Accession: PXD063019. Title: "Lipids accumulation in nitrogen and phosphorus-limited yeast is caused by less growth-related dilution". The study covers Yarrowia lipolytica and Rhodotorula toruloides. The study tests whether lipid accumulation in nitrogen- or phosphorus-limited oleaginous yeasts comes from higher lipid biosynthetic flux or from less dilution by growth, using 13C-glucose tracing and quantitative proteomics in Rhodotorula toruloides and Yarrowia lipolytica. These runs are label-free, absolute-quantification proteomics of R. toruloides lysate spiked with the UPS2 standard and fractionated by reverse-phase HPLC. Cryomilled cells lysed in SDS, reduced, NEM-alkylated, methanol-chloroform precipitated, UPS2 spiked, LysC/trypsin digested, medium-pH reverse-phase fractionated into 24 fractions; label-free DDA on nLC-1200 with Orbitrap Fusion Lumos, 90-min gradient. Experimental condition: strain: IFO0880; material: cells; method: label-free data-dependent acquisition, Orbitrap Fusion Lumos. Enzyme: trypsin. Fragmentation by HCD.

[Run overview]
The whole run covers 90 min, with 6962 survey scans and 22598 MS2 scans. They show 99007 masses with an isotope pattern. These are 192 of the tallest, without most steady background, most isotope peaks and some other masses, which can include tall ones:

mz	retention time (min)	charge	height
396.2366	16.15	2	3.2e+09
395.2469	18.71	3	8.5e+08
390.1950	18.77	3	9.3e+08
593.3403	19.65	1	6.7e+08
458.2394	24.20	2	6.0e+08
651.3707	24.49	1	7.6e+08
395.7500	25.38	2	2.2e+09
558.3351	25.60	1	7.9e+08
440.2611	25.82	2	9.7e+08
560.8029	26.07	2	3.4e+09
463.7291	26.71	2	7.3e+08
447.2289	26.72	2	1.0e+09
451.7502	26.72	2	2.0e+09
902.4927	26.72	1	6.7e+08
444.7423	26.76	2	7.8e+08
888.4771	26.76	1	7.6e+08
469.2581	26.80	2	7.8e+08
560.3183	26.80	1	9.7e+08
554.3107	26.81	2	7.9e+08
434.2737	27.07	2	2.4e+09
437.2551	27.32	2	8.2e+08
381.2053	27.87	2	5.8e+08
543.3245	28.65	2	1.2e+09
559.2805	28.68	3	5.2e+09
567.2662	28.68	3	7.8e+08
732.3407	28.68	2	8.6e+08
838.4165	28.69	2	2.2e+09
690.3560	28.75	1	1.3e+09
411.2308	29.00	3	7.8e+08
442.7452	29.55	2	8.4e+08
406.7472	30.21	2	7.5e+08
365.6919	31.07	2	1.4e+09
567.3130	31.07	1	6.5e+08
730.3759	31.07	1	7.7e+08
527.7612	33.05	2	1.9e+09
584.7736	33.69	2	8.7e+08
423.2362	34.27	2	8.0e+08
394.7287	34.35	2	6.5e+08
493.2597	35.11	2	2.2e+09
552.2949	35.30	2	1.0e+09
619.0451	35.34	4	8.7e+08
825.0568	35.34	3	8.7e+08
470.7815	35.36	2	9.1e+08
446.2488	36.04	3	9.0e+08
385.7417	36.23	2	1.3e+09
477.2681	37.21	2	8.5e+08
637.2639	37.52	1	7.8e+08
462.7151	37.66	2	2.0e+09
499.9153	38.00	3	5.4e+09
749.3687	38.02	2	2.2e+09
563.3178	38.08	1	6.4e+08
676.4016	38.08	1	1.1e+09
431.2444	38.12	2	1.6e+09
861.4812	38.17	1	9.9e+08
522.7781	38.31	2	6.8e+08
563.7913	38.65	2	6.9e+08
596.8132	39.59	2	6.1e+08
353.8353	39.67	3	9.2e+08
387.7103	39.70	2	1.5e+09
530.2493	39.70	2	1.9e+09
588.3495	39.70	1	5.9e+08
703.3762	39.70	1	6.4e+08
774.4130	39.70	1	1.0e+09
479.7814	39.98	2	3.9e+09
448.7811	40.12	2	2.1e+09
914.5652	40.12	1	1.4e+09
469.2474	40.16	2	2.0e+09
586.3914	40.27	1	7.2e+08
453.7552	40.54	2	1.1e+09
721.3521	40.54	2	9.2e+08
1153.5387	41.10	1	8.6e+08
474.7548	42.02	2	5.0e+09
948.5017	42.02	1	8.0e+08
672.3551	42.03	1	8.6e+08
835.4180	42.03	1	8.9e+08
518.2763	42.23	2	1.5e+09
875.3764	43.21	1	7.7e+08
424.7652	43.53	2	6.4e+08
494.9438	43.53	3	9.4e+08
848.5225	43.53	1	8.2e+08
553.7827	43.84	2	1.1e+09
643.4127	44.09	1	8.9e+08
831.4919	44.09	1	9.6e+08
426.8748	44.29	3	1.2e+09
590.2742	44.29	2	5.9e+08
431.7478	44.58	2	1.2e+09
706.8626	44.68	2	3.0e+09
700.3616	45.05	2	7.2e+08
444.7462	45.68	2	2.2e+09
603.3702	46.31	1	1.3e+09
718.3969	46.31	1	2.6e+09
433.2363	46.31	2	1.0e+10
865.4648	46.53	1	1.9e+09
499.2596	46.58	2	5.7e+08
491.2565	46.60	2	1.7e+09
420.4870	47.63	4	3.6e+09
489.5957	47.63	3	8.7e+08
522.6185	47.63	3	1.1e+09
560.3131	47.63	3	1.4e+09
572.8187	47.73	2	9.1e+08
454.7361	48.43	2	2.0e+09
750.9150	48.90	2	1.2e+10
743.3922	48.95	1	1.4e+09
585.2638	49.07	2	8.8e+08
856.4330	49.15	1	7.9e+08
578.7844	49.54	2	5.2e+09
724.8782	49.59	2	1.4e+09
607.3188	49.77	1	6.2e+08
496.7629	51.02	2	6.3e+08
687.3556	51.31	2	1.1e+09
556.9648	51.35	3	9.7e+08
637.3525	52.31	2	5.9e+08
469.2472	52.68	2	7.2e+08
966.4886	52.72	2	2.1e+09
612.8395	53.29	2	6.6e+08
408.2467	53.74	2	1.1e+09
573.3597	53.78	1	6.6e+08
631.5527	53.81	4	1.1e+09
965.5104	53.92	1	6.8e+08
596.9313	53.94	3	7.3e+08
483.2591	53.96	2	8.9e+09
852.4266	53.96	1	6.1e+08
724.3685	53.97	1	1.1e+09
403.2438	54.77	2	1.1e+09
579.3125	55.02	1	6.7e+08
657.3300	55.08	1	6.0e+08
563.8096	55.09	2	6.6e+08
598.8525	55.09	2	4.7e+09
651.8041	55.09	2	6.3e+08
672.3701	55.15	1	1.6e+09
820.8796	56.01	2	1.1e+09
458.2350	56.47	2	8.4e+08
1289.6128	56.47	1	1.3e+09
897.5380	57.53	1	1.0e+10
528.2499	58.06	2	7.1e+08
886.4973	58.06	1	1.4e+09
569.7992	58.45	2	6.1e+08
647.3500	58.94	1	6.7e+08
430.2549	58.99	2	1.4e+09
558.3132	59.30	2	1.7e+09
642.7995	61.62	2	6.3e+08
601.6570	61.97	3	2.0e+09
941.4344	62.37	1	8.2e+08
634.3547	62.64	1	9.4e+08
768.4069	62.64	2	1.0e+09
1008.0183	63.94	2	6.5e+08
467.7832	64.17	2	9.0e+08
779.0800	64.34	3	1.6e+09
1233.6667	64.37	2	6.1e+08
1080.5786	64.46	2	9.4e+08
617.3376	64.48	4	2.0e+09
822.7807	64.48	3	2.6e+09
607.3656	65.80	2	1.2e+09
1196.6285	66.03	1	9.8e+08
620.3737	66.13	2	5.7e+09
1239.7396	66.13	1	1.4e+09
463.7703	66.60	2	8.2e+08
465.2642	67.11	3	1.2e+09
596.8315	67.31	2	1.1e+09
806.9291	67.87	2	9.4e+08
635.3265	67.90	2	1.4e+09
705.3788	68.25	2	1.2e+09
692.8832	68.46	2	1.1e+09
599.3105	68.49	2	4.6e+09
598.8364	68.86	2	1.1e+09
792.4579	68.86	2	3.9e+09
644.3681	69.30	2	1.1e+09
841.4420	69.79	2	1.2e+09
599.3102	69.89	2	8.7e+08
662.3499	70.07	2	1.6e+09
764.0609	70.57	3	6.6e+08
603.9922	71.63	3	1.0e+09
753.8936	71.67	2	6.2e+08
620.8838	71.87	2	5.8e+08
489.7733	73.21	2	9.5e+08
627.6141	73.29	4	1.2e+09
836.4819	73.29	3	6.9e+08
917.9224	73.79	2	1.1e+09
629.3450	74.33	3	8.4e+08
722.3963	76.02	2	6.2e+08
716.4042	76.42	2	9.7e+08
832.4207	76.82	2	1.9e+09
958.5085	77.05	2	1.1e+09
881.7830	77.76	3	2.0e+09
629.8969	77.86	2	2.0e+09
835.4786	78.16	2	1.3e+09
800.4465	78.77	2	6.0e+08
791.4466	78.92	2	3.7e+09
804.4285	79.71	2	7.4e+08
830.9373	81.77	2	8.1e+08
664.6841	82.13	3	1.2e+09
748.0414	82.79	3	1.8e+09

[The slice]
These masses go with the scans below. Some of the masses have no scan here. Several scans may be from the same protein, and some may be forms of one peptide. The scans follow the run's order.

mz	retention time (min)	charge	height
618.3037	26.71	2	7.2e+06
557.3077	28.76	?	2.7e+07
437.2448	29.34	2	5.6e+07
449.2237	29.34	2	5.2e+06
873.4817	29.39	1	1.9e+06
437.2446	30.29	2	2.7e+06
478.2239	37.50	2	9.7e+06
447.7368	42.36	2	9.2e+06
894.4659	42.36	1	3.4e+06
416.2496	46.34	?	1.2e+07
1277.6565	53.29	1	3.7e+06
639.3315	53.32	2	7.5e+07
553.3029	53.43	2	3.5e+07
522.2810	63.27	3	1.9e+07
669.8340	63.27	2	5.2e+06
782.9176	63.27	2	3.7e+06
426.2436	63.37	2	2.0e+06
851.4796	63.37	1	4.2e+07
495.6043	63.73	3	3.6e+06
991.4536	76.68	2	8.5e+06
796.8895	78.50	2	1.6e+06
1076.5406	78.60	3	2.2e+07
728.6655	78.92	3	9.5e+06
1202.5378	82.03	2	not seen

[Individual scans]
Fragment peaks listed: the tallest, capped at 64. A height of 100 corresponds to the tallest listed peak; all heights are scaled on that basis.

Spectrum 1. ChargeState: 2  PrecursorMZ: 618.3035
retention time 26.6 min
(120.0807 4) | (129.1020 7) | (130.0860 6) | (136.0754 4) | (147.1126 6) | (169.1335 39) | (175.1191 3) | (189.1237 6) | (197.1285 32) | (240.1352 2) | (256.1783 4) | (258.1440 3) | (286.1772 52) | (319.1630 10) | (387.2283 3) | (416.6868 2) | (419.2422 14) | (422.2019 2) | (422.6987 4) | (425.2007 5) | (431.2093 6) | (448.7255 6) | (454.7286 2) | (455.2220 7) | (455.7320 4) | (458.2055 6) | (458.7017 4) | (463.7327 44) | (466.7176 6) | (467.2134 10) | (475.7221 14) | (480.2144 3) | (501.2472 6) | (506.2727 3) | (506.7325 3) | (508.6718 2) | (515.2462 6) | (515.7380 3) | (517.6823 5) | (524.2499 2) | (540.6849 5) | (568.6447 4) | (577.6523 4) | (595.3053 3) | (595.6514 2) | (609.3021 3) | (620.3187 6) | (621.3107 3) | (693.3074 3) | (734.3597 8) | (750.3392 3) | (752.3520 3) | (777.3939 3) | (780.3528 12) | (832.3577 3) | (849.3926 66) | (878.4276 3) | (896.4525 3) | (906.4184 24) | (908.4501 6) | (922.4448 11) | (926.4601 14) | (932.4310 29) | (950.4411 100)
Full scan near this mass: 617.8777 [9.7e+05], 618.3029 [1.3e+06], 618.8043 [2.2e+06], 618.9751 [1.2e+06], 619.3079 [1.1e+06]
What each peak is: 950.4411 = b8, 849.3926 = b7, 286.1772 = y3, 169.1335 = int. PV-CO, 197.1285 = int. PV, 932.4310 = b8-H2O, 475.7221 = b8(2+), 419.2422 = b3, 922.4448 = a8, 467.2134 = b8-NH3(2+), 734.3597 = b6, 515.2462 = b9-H2O(2+), 620.3187 = b5, 466.7176 = b8-H2O(2+), 189.1237 = y2, 425.2007 = b7(2+), 256.1783 = b2, 136.0754 = imm. Y, 609.3021 = precursor-H2O(2+), 832.3577 = b7-NH3, 506.2727 = b4, 387.2283 = y4, 515.7380 = b9-NH3(2+), 524.2499 = b9(2+), 416.6868 = b7-NH3(2+)
Top hit: RVYSNNDTPVA (99%)
Source protein: Elongation factor 1-gamma 1 (FGENESH: predicted gene_11.40, A0A0K3CL51)

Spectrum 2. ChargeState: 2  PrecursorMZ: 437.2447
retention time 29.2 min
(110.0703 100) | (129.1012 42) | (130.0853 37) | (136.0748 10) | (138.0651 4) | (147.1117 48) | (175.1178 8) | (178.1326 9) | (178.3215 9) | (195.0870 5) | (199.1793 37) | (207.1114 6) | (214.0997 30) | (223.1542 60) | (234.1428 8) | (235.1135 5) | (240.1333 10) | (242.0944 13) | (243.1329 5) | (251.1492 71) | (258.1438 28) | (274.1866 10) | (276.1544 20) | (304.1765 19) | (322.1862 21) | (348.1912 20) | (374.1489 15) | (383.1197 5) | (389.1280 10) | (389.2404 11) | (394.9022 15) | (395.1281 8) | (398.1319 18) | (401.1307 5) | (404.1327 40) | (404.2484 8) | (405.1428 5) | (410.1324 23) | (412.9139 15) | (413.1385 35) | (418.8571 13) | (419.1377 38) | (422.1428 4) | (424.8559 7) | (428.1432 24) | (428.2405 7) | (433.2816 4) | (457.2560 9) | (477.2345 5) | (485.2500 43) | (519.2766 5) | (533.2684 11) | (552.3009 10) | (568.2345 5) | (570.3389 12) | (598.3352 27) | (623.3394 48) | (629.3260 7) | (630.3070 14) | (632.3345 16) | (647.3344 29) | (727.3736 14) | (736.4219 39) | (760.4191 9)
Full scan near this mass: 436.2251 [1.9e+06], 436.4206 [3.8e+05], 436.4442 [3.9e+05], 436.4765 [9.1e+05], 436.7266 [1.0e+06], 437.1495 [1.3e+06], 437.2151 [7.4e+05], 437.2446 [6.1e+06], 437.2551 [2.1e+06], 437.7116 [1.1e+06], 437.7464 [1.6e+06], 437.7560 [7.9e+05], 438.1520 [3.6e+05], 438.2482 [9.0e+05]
What each peak is: 110.0703 = imm. H, 251.1492 = b2, 223.1542 = a2, 147.1117 = y1, 623.3394 = y5, 485.2500 = b4, 129.1012 = y1-H2O, 736.4219 = y6, 130.0853 = y1-NH3, 258.1438 = y2-H2O, 598.3352 = b5, 322.1862 = b3, 276.1544 = y2, 348.1912 = int. LAY, 304.1765 = b3-H2O, 727.3736 = b6, 570.3389 = a5, 389.2404 = y3, 136.0748 = imm. Y, 552.3009 = y4, 457.2560 = a4, 428.2405 = precursor-H2O(2+), 477.2345 = int. AYLE, 243.1329 = int. LE
Top hit: HLAYLEK (99%)
Source protein: Elongation factor 1-gamma 1 (FGENESH: predicted gene_11.40, A0A0K3CL51)

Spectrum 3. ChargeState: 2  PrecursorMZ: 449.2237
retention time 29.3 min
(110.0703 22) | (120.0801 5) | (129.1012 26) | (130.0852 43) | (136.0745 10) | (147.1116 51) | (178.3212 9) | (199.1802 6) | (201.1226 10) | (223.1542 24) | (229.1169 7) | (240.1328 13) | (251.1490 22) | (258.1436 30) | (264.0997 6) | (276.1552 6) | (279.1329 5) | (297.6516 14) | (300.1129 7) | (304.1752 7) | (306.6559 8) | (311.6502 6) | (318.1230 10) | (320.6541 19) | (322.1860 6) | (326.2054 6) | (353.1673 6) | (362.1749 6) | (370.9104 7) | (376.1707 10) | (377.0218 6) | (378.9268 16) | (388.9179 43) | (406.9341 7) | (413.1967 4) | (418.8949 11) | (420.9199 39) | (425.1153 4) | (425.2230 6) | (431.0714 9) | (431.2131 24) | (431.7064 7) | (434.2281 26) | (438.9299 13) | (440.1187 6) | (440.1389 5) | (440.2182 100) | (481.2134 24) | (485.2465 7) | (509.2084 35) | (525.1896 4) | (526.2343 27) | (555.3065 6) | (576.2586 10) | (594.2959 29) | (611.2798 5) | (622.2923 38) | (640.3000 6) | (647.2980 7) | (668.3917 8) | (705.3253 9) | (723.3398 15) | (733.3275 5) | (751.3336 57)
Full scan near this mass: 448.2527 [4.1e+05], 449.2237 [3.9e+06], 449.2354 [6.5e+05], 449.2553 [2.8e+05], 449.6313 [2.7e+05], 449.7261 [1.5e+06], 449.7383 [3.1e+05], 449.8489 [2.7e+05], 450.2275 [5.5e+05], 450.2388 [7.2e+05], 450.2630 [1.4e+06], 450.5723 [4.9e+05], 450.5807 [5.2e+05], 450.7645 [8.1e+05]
What each peak is: none made
Top hit: no peptide assigned

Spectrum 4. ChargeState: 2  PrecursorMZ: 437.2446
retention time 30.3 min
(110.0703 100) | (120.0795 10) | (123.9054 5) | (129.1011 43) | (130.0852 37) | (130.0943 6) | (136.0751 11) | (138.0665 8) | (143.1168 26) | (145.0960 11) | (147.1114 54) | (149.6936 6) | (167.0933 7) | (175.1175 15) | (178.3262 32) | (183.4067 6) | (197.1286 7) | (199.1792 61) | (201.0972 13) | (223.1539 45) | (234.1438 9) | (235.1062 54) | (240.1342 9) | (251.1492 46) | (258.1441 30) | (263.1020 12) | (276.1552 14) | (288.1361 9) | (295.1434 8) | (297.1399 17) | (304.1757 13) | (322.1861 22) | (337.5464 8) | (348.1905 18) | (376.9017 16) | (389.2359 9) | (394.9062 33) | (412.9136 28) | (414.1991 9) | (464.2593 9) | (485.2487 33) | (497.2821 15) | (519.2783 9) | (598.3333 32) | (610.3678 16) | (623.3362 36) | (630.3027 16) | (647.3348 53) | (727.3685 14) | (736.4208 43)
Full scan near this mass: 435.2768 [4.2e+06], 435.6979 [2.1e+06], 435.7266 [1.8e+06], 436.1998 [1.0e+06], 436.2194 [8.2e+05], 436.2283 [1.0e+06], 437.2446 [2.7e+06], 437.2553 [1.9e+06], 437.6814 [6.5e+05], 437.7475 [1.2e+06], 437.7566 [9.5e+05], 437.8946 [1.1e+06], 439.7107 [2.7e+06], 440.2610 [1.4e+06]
The same precursor as scan 2. Recurring here: that scan's b4, b5, b6, y1, y2, y3, y5 and y6.
What each peak is: 110.0703 = imm. H, 235.1062 = int. AY, 147.1114 = y1, 251.1492 = b2, 223.1539 = a2, 129.1011 = y1-H2O, 736.4208 = y6, 130.0852 = y1-NH3, 623.3362 = y5, 485.2487 = b4, 598.3333 = b5, 258.1441 = y2-H2O, 322.1861 = b3, 348.1905 = int. LAY, 727.3685 = b6, 276.1552 = y2, 304.1757 = b3-H2O, 136.0751 = imm. Y, 389.2359 = y3
Top hit: HLAYLEK (99%)
Source protein: Elongation factor 1-gamma 1 (FGENESH: predicted gene_11.40, A0A0K3CL51)

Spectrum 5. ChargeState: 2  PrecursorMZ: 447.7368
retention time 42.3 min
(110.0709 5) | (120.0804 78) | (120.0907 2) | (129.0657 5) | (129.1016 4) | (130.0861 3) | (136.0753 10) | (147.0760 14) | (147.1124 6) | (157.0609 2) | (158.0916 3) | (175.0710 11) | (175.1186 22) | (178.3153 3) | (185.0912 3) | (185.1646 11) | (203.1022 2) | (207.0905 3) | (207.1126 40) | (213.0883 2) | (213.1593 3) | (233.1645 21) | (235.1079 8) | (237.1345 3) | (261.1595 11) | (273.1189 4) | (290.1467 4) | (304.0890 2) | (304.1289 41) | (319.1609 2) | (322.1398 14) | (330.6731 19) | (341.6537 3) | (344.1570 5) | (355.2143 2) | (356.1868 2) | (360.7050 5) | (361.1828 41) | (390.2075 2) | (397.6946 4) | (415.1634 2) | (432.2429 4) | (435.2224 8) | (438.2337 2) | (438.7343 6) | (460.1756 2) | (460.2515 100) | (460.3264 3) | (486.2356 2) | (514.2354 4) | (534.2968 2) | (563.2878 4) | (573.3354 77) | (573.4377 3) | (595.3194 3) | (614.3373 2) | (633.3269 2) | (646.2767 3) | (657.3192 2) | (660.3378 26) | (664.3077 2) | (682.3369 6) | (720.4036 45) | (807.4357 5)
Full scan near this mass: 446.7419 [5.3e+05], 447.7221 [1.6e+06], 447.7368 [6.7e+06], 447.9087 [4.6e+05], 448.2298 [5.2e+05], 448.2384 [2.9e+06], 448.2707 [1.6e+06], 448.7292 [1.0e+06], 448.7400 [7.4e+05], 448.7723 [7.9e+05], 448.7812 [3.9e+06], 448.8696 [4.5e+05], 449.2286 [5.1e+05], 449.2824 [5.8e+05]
What each peak is: 460.2515 = y4, 120.0804 = imm. F, 573.3354 = y5, 720.4036 = y6, 304.1289 = b3-H2O, 361.1828 = y3, 207.1126 = int. SF-CO, 175.1186 = y1, 233.1645 = int. FL-CO, 322.1398 = b3, 147.0760 = a2, 175.0710 = b2, 261.1595 = int. FL, 185.1646 = int. LV-CO, 435.2224 = b4, 235.1079 = int. SF, 438.7343 = precursor-H2O(2+), 360.7050 = y6(2+), 807.4357 = y7, 344.1570 = y3-NH3, 273.1189 = y2-NH3, 290.1467 = y2, 158.0916 = y1-NH3, 213.1593 = int. LV, 157.0609 = b2-H2O, 534.2968 = b5
Top hit: SSFLVADR (99%)
Source protein: BY PROTMAP: gi|472587260|gb|EMS24759.1| heat shock protein Hsp90 [Rhodosporidium toruloides NP11] gi|647401187|emb|CDR47262.1| RHTO0S14e01200g1_1 [Rhodosporidium toruloides] (FGENESH: predicted gene_2.550, A0A0K3CAF4)

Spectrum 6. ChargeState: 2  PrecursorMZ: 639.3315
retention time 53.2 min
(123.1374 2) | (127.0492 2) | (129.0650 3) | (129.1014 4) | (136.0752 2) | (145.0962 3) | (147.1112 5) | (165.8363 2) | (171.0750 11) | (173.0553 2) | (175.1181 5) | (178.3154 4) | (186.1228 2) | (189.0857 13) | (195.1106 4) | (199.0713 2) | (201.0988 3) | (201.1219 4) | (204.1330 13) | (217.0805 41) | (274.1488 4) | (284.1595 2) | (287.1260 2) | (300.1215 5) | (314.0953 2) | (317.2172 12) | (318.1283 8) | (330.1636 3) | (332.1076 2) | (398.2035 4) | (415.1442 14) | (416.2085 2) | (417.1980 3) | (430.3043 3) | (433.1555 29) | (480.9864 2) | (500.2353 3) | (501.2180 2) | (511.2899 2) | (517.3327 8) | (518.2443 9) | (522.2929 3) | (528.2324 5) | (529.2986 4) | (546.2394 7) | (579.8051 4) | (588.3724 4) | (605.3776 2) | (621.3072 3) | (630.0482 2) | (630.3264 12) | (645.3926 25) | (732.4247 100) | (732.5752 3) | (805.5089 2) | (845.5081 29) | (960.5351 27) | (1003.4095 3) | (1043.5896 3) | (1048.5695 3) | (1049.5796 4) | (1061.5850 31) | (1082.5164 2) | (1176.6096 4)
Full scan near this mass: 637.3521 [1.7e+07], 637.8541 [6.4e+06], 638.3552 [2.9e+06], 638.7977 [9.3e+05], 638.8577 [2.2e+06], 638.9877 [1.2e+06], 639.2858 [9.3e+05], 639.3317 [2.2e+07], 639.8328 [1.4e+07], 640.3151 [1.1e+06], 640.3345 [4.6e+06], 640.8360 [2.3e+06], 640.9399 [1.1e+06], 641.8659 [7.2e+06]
What each peak is: 732.4247 = y8, 217.0805 = b2, 1061.5850 = y11, 845.5081 = y9, 433.1555 = b4, 960.5351 = y10, 645.3926 = y7, 415.1442 = b4-H2O, 204.1330 = y2, 189.0857 = a2, 630.3264 = precursor-H2O(2+), 317.2172 = y3, 518.2443 = a5, 318.1283 = b3, 517.3327 = y5, 546.2394 = b5, 300.1215 = b3-H2O, 528.2324 = b5-H2O, 147.1112 = y1, 588.3724 = y6, 201.1219 = int. IS, 579.8051 = y12-H2O(2+), 1176.6096 = y12, 129.1014 = y1-H2O, 522.2929 = y11-H2O(2+), 129.0650 = int. GA, 417.1980 = int. TDIS, 330.1636 = int. TDI, 430.3043 = y4, 314.0953 = int. DTD-H2O, 332.1076 = int. DTD, 199.0713 = b2-H2O, 186.1228 = y2-H2O
Top hit: TDTDISGASLLGK (99%)
Source protein: BY PROTMAP: gi|472587559|gb|EMS25055.1| Pab1 binding protein [Rhodosporidium toruloides NP11] gi|647398607|emb|CDR42659.1| RHTO0S07e02674g1_1 [Rhodosporidium toruloides] (FGENESH: predicted gene_7.56, A0A0K3CH13)

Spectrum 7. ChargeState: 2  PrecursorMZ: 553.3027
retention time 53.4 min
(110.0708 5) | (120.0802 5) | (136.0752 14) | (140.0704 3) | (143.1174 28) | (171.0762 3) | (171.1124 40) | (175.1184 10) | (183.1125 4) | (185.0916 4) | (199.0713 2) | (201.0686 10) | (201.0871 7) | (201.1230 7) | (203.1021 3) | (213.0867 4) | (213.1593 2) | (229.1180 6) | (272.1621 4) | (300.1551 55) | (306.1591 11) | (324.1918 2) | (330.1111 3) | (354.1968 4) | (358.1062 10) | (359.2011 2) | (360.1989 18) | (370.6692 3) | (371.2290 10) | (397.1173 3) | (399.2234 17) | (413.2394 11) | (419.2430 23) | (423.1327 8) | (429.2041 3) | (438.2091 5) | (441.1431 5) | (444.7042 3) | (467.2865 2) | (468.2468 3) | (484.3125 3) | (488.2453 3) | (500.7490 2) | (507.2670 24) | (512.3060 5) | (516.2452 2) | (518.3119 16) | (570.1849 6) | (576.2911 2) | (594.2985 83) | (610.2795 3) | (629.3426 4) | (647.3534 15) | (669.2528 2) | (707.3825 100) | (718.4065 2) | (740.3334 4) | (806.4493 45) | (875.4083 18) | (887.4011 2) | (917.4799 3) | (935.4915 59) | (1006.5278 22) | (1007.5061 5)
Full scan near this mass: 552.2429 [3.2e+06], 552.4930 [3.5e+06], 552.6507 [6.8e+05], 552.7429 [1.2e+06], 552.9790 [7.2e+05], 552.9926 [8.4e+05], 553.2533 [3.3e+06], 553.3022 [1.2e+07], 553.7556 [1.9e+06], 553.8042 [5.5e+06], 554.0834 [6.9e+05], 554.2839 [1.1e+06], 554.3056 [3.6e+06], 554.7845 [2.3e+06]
What each peak is: 707.3825 = y6, 594.2985 = y5, 935.4915 = y8, 300.1551 = b3, 806.4493 = y7, 171.1124 = b2, 143.1174 = a2, 507.2670 = y4, 1006.5278 = y9, 360.1989 = y3, 399.2234 = b4, 413.2394 = int. AEVL, 371.2290 = a4, 175.1184 = y1, 201.1230 = int. LS, 201.0871 = int. AE, 229.1180 = int. EV, 120.0802 = imm. F, 512.3060 = b5, 183.1125 = int. LS-H2O, 272.1621 = a3, 354.1968 = y6(2+), 917.4799 = y8-H2O, 484.3125 = a5, 468.2468 = y8(2+), 576.2911 = y5-H2O, 213.1593 = int. VL
Top hit: VAEVLSFGQR (99%)
Source protein: Elongation factor 1-gamma 1 (FGENESH: predicted gene_11.40, A0A0K3CL51)

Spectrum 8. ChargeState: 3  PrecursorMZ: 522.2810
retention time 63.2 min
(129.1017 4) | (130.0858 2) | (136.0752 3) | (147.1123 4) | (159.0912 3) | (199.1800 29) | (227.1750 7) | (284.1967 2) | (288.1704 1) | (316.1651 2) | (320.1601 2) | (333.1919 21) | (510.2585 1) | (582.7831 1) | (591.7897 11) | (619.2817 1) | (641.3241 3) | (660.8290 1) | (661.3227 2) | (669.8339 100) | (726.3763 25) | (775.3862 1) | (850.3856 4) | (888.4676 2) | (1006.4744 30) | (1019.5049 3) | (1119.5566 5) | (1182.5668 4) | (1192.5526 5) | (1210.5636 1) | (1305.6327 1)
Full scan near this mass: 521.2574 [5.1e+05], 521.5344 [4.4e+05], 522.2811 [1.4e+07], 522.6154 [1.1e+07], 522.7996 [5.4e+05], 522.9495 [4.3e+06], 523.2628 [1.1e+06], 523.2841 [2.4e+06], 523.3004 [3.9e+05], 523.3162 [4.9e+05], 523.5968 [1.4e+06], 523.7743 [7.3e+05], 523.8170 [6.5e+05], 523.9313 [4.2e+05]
What each peak is: 669.8339 = y11(2+), 199.1800 = a2, 726.3763 = y12(2+), 333.1919 = y2, 591.7897 = y9(2+), 227.1750 = b2, 147.1123 = y1, 129.1017 = y1-H2O, 1182.5668 = y9, 641.3241 = y10(2+), 136.0752 = imm. Y, 1019.5049 = y8, 159.0912 = imm. W, 888.4676 = y7, 661.3227 = y11-NH3(2+), 316.1651 = y2-NH3, 284.1967 = b3, 320.1601 = int. GVY, 130.0858 = y1-NH3, 660.8290 = y11-H2O(2+), 510.2585 = y8(2+), 582.7831 = y9-H2O(2+), 775.3862 = y6, 619.2817 = y5
Top hit: IIGVYMIRGNDWK (99%)
Source protein: Elongation factor 1-gamma 1 (FGENESH: predicted gene_11.40, A0A0K3CL51)

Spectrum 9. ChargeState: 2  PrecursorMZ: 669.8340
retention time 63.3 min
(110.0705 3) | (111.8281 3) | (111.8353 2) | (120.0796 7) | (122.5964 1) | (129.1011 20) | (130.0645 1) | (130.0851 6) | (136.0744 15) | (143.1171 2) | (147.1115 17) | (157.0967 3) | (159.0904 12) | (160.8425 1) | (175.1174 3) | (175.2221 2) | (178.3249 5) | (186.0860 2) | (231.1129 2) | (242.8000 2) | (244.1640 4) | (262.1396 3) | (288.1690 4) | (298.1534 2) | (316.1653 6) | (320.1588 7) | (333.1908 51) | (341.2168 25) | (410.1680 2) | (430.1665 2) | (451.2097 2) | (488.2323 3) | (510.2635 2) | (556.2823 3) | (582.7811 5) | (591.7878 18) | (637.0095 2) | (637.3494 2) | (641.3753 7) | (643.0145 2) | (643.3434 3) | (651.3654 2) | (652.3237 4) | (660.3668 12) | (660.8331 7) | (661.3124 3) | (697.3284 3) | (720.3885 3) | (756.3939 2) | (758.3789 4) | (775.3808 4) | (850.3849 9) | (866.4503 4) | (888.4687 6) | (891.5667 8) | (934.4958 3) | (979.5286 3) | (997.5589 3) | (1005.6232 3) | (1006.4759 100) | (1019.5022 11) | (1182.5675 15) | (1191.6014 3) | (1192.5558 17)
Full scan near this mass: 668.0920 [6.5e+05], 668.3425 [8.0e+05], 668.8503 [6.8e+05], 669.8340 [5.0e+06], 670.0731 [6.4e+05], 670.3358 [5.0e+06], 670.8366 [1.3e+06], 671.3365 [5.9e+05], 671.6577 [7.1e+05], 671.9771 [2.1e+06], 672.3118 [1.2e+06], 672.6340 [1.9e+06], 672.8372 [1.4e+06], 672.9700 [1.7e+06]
Compared with scan 8, this peptide measures about 226.17 Da lighter. The two peak together, so the shorter may have broken off the longer in the ion source. The peaks in common include scan 8's y1, y2, y6, y7, y8, y8(2+), y9 and y9(2+).
What each peak is: 1006.4759 = b9, 333.1908 = y2, 129.1011 = a2, 591.7878 = y9(2+), 147.1115 = y1, 1192.5558 = b10, 1182.5675 = y9, 136.0744 = imm. Y, 159.0904 = imm. W, 1019.5022 = y8, 660.8331 = precursor-H2O(2+), 320.1588 = b3, 316.1653 = y2-NH3, 130.0851 = y1-NH3, 888.4687 = y7, 582.7811 = y9-H2O(2+), 775.3808 = y6, 661.3124 = precursor-NH3(2+), 720.3885 = b6, 157.0967 = b2, 510.2635 = y8(2+)
Top hit: GVYMIRGNDWK (99%)
Source protein: Elongation factor 1-gamma 1 (FGENESH: predicted gene_11.40, A0A0K3CL51)

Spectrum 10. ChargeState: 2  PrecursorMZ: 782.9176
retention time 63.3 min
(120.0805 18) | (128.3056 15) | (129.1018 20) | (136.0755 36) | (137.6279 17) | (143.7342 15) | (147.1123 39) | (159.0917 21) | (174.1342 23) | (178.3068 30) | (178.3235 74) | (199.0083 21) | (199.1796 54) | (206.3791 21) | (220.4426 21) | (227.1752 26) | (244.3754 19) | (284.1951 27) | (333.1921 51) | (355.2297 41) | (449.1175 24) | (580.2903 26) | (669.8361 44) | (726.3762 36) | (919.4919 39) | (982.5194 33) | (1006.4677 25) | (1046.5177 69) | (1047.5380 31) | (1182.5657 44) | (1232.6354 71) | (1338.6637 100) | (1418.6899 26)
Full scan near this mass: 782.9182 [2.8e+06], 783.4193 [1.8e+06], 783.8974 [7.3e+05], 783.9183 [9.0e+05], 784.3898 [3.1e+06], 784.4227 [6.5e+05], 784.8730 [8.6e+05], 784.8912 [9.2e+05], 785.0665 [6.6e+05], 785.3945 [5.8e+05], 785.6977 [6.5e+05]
Same neutral mass as scan 8, in a different charge state and at about the same time. Recurring here: scan 8's b2, b3, y1, y2, y9, y11(2+) and y12(2+).
What each peak is: 1338.6637 = y11, 1232.6354 = b11, 199.1796 = a2, 333.1921 = y2, 1182.5657 = y9, 669.8361 = y11(2+), 147.1123 = y1, 136.0755 = imm. Y, 726.3762 = y12(2+), 284.1951 = b3, 227.1752 = b2, 159.0917 = imm. W, 129.1018 = y1-H2O
Top hit: IIGVYMIRGNDWK (99%)
Source protein: Elongation factor 1-gamma 1 (FGENESH: predicted gene_11.40, A0A0K3CL51)

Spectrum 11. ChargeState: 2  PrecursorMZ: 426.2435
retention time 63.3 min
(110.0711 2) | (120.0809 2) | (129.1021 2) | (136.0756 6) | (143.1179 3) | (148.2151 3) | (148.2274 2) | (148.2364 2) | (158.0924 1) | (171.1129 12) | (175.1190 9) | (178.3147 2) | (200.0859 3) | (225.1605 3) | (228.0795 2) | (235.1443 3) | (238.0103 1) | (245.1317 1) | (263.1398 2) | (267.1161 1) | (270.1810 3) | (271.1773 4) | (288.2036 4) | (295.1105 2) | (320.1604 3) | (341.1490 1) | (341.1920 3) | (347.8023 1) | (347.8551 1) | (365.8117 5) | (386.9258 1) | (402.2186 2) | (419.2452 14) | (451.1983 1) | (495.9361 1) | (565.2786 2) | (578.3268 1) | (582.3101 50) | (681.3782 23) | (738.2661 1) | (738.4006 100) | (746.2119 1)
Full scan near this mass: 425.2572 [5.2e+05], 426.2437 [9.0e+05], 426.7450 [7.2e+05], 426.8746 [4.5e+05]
What each peak is: 738.4006 = y6, 582.3101 = y4, 681.3782 = y5, 419.2452 = y3, 171.1129 = b2, 175.1190 = y1, 136.0756 = imm. Y, 271.1773 = y2-NH3, 288.2036 = y2, 143.1179 = a2, 320.1604 = int. GVY, 270.1810 = b3, 235.1443 = int. VY-CO, 341.1920 = y5(2+), 402.2186 = y3-NH3, 263.1398 = int. VY, 295.1105 = int. YM, 565.2786 = y4-NH3, 451.1983 = int. GVYM, 245.1317 = int. MI, 267.1161 = int. YM-CO, 158.0924 = y1-NH3
Top hit: IGVYMIR (99%)
Source protein: Elongation factor 1-gamma 1 (FGENESH: predicted gene_11.40, A0A0K3CL51)

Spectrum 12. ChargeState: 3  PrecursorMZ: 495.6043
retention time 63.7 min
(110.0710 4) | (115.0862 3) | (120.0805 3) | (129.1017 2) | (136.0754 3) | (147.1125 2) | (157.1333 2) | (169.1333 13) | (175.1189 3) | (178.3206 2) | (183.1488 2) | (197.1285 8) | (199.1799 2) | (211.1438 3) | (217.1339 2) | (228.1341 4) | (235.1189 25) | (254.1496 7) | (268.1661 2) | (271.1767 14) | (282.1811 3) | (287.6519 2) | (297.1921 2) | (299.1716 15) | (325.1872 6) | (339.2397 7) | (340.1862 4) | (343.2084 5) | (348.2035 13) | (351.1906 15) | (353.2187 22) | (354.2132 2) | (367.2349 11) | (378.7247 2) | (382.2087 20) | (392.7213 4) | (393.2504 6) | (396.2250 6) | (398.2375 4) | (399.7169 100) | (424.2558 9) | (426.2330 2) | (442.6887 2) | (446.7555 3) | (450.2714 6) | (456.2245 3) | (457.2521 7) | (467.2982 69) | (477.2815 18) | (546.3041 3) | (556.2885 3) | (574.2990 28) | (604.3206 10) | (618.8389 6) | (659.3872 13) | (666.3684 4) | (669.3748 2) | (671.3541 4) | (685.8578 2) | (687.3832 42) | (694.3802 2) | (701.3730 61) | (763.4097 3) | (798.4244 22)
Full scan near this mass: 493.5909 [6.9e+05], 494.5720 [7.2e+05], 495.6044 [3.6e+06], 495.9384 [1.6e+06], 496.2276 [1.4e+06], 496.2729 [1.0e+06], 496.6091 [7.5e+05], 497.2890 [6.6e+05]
What each peak is: 399.7169 = y7(2+), 701.3730 = y6, 687.3832 = b6, 574.2990 = b5, 235.1189 = b2, 798.4244 = y7, 351.1906 = y6(2+), 659.3872 = a6, 348.2035 = b3, 604.3206 = y5, 457.2521 = y4, 343.2084 = y3, 392.7213 = b7(2+), 340.1862 = int. LPE, 110.0710 = imm. H, 120.0805 = imm. F, 546.3041 = a5, 175.1189 = y1, 556.2885 = b5-H2O, 456.2245 = int. PPFN, 211.1438 = int. LP, 287.6519 = b5(2+), 669.3748 = b6-H2O, 183.1488 = int. LP-CO, 694.3802 = y12(2+)
Top hit: PHLPEIPPFNPAR (99%)
Source protein: BY PROTMAP: gi|472587559|gb|EMS25055.1| Pab1 binding protein [Rhodosporidium toruloides NP11] gi|647398607|emb|CDR42659.1| RHTO0S07e02674g1_1 [Rhodosporidium toruloides] (FGENESH: predicted gene_7.56, A0A0K3CH13)

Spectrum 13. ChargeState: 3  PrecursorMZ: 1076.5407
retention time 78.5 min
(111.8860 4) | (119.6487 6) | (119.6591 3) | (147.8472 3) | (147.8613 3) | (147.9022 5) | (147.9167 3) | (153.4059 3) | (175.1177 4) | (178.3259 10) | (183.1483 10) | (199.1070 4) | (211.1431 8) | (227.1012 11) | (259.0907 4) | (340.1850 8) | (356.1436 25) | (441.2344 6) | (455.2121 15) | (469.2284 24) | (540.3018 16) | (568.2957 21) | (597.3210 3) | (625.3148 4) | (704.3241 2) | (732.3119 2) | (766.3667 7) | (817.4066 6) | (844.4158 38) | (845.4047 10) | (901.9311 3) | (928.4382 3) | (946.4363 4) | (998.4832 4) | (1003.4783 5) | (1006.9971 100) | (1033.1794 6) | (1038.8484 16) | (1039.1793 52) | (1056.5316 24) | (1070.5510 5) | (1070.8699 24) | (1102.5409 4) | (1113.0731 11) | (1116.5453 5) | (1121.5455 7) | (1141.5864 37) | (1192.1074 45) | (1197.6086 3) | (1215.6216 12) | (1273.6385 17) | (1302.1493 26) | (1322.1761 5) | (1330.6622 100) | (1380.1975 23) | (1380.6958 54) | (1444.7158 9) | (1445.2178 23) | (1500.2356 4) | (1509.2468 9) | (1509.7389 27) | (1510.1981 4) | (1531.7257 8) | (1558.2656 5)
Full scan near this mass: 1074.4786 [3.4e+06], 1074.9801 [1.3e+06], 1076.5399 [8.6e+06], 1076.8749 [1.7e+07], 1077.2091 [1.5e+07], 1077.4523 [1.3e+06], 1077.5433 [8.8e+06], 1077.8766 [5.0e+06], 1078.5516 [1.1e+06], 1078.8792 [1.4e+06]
What each peak is: 1006.9971 = y20(2+), 1330.6622 = y27(2+), 1380.6958 = y28(2+) iso1, 1039.1793 = y31(3+) iso1, 1192.1074 = y24(2+), 844.4158 = y17(2+), 1141.5864 = y23(2+), 1509.7389 = y30(2+) iso1, 1302.1493 = y26(2+), 356.1436 = int. PEE, 1056.5316 = y21(2+), 1070.8699 = precursor-NH3(3+), 469.2284 = b4, 1380.1975 = y28(2+), 1445.2178 = y29(2+) iso1, 568.2957 = b5, 1273.6385 = y25(2+), 1038.8484 = y31(3+), 540.3018 = a5, 455.2121 = int. PEEV, 1215.6216 = b12, 227.1012 = int. PE, 1113.0731 = y22(2+), 845.4047 = b8, 183.1483 = a2, 1509.2468 = y30(2+), 1444.7158 = y29(2+), 340.1850 = b3, 1531.7257 = y16, 211.1431 = b2, 1121.5455 = y12, 766.3667 = y16(2+), 817.4066 = a8, 441.2344 = a4, 1116.5453 = b11, 1003.4783 = b10, 259.0907 = int. EE, 625.3148 = b6, 199.1070 = int. PE-CO, 1500.2356 = y30-H2O(2+), 998.4832 = y20-NH3(2+), 175.1177 = y1, 1102.5409 = b22-NH3(2+), 901.9311 = y18(2+), 1197.6086 = b12-H2O, 928.4382 = b9-H2O, 597.3210 = a6
Top hit: LPEEVGGYTGLVPLDRPPSEGGGGGVGWVGYR (95%)
Source protein: PAN2-PAN3 deadenylation complex subunit PAN3 (PAN3, A0A061BGX9)

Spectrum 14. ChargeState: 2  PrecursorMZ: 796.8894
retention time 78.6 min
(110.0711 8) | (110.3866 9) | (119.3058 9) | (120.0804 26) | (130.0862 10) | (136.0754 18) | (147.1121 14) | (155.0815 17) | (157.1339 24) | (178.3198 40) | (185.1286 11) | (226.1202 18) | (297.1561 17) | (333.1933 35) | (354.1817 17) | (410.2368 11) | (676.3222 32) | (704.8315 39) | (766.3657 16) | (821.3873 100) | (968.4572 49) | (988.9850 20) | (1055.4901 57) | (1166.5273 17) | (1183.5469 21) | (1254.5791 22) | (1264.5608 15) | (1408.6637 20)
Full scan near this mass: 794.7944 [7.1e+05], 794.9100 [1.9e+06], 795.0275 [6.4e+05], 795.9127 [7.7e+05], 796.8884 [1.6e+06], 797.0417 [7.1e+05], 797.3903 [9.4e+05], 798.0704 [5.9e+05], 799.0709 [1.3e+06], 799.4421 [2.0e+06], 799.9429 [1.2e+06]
What each peak is: 821.3873 = y6, 1055.4901 = y8, 968.4572 = y7, 704.8315 = y12(2+), 333.1933 = y2, 676.3222 = y11(2+), 120.0804 = imm. F, 157.1339 = a2, 1254.5791 = y10, 1183.5469 = y9, 1408.6637 = y12, 226.1202 = int. GPA, 297.1561 = int. PAQ, 1166.5273 = y9-NH3, 155.0815 = int. GP, 147.1121 = y1, 410.2368 = b5, 185.1286 = b2, 130.0862 = y1-NH3
Top hit: ALGPAQSFPFDEWK (99%)
Source protein: Elongation factor 1-gamma 1 (FGENESH: predicted gene_11.40, A0A0K3CL51)

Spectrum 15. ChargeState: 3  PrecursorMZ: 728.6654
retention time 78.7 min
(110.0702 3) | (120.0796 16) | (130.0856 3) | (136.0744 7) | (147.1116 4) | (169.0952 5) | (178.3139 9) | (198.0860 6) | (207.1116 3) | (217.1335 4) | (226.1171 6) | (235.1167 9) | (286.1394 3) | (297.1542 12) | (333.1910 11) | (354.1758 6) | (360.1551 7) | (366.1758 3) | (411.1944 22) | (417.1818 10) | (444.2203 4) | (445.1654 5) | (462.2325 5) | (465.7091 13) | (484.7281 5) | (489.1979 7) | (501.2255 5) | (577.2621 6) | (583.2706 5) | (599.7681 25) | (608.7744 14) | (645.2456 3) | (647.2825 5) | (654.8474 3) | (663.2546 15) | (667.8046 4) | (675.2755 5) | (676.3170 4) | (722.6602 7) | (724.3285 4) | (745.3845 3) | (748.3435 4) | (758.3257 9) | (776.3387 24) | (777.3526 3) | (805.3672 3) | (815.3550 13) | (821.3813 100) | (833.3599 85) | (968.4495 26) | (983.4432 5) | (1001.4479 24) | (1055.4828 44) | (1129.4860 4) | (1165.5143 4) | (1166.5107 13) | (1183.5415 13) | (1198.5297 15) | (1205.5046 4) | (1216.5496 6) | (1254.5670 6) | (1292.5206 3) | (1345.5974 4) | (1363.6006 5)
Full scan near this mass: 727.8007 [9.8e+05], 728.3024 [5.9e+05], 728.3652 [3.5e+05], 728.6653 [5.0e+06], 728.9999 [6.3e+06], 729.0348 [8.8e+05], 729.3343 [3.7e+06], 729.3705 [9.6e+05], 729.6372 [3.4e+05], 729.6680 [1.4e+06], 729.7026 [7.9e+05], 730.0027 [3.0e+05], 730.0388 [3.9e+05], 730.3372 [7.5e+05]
Against scan 14, this peptide measures about 591.21 Da heavier. Shared peaks include that scan's y1, y2, y6, y7, y8, y9, y10 and y11(2+). Moved by the same mass: that scan's b2 to 776.3387 (b6 here), b5 to 1001.4479 (b9 here).
What each peak is: 821.3813 = y6, 833.3599 = b7, 1055.4828 = y8, 968.4495 = y7, 599.7681 = b11-H2O(2+), 776.3387 = b6, 1001.4479 = b9, 411.1944 = y6(2+), 120.0796 = imm. F, 663.2546 = b5, 1198.5297 = b11-H2O, 608.7744 = b11(2+), 1183.5415 = y9, 1166.5107 = y9-NH3, 815.3550 = b7-H2O, 465.7091 = b8(2+), 297.1542 = int. PAQ, 333.1910 = y2, 417.1818 = b7(2+), 758.3257 = b6-H2O, 235.1167 = b2, 722.6602 = precursor-H2O(3+), 489.1979 = int. PFDE, 360.1551 = int. PFD, 226.1171 = int. GPA, 354.1758 = int. GPAQ, 1254.5670 = y10, 577.2621 = y4, 1216.5496 = b11, 1363.6006 = b12, 445.1654 = b3-H2O, 675.2755 = int. PFDEW, 983.4432 = b9-H2O, 583.2706 = y9-H2O(2+), 484.7281 = y7(2+), 169.0952 = int. PA, 501.2255 = b9(2+), 462.2325 = y3, 676.3170 = y11(2+), 667.8046 = y11-NH3(2+), 147.1116 = y1, 724.3285 = y5, 748.3435 = a6, 1345.5974 = b12-H2O, 444.2203 = y3-H2O, 645.2456 = b5-H2O, 805.3672 = a7, 130.0856 = y1-NH3, 110.0702 = imm. H
Top hit: HPC[+125.0477]EALGPAQSFPFDEWK (99%)
Source protein: Elongation factor 1-gamma 1 (FGENESH: predicted gene_11.40, A0A0K3CL51)

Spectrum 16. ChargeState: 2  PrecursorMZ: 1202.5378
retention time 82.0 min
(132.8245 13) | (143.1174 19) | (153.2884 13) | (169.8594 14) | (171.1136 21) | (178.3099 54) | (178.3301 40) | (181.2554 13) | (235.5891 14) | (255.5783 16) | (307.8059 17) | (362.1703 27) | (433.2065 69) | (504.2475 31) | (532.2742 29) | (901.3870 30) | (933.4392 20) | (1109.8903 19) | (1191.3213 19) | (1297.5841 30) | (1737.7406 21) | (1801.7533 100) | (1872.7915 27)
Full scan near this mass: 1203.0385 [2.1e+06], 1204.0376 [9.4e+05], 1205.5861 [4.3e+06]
What each peak is: 1801.7533 = y14, 433.2065 = b4, 1297.5841 = y10, 901.3870 = y14(2+), 532.2742 = b5, 362.1703 = int. VFD, 1872.7915 = y15, 171.1136 = b2, 933.4392 = y7, 143.1174 = a2
Top hit: AVFDVAPDYESYNFTM[+15.9949]LDYK (90%)
Source protein: Elongation factor 1-gamma 1 (FGENESH: predicted gene_11.40, A0A0K3CL51)

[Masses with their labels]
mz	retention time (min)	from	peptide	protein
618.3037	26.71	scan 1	RVYSNNDTPVA	Elongation factor 1-gamma 1 (A0A0K3CL51)
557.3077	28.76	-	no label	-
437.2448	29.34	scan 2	HLAYLEK	Elongation factor 1-gamma 1 (A0A0K3CL51)
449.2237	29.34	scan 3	no label	-
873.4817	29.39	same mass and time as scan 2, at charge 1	HLAYLEK	Elongation factor 1-gamma 1 (A0A0K3CL51)
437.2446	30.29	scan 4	HLAYLEK	Elongation factor 1-gamma 1 (A0A0K3CL51)
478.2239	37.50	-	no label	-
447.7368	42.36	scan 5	SSFLVADR	BY PROTMAP: gi|472587260|gb|EMS24759.1| heat shock protein Hsp90 [Rhodosporidium toruloides NP11] gi|647401187|emb|CDR47262.1| RHTO0S14e01200g1_1 [Rhodosporidium toruloides] (A0A0K3CAF4)
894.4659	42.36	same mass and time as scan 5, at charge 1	SSFLVADR	BY PROTMAP: gi|472587260|gb|EMS24759.1| heat shock protein Hsp90 [Rhodosporidium toruloides NP11] gi|647401187|emb|CDR47262.1| RHTO0S14e01200g1_1 [Rhodosporidium toruloides] (A0A0K3CAF4)
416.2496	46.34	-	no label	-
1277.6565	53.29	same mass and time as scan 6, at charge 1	TDTDISGASLLGK	BY PROTMAP: gi|472587559|gb|EMS25055.1| Pab1 binding protein [Rhodosporidium toruloides NP11] gi|647398607|emb|CDR42659.1| RHTO0S07e02674g1_1 [Rhodosporidium toruloides] (A0A0K3CH13)
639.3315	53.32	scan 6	TDTDISGASLLGK	BY PROTMAP: gi|472587559|gb|EMS25055.1| Pab1 binding protein [Rhodosporidium toruloides NP11] gi|647398607|emb|CDR42659.1| RHTO0S07e02674g1_1 [Rhodosporidium toruloides] (A0A0K3CH13)
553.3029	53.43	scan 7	VAEVLSFGQR	Elongation factor 1-gamma 1 (A0A0K3CL51)
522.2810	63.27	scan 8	IIGVYMIRGNDWK	Elongation factor 1-gamma 1 (A0A0K3CL51)
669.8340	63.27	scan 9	GVYMIRGNDWK	Elongation factor 1-gamma 1 (A0A0K3CL51)
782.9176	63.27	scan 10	IIGVYMIRGNDWK	Elongation factor 1-gamma 1 (A0A0K3CL51)
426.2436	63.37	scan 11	IGVYMIR	Elongation factor 1-gamma 1 (A0A0K3CL51)
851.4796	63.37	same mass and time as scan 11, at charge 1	IGVYMIR	Elongation factor 1-gamma 1 (A0A0K3CL51)
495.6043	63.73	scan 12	PHLPEIPPFNPAR	BY PROTMAP: gi|472587559|gb|EMS25055.1| Pab1 binding protein [Rhodosporidium toruloides NP11] gi|647398607|emb|CDR42659.1| RHTO0S07e02674g1_1 [Rhodosporidium toruloides] (A0A0K3CH13)
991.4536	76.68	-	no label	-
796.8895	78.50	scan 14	ALGPAQSFPFDEWK	Elongation factor 1-gamma 1 (A0A0K3CL51)
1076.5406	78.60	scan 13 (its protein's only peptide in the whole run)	LPEEVGGYTGLVPLDRPPSEGGGGGVGWVGYR	PAN3 (rests on one peptide)
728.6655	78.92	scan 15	HPC[+125.0477]EALGPAQSFPFDEWK	Elongation factor 1-gamma 1 (A0A0K3CL51)
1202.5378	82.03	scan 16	AVFDVAPDYESYNFTM[+15.9949]LDYK	Elongation factor 1-gamma 1 (A0A0K3CL51)

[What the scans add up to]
- Scans 1, 2, 4, 7, 8, 9, 10, 11, 14, 15 and 16: 9 peptides of Elongation factor 1-gamma 1 (FGENESH: predicted gene_11.40, A0A0K3CL51). These scans cover residues 136-142, 162-171, 255-283 and 348-380 of its 408 residues.
- Scans 6 and 12: 2 peptides of BY PROTMAP: gi|472587559|gb|EMS25055.1| Pab1 binding protein [Rhodosporidium toruloides NP11] gi|647398607|emb|CDR42659.1| RHTO0S07e02674g1_1 [Rhodosporidium toruloides] (FGENESH: predicted gene_7.56, A0A0K3CH13). These scans cover residues 125-137 and 493-505 of its 957 residues.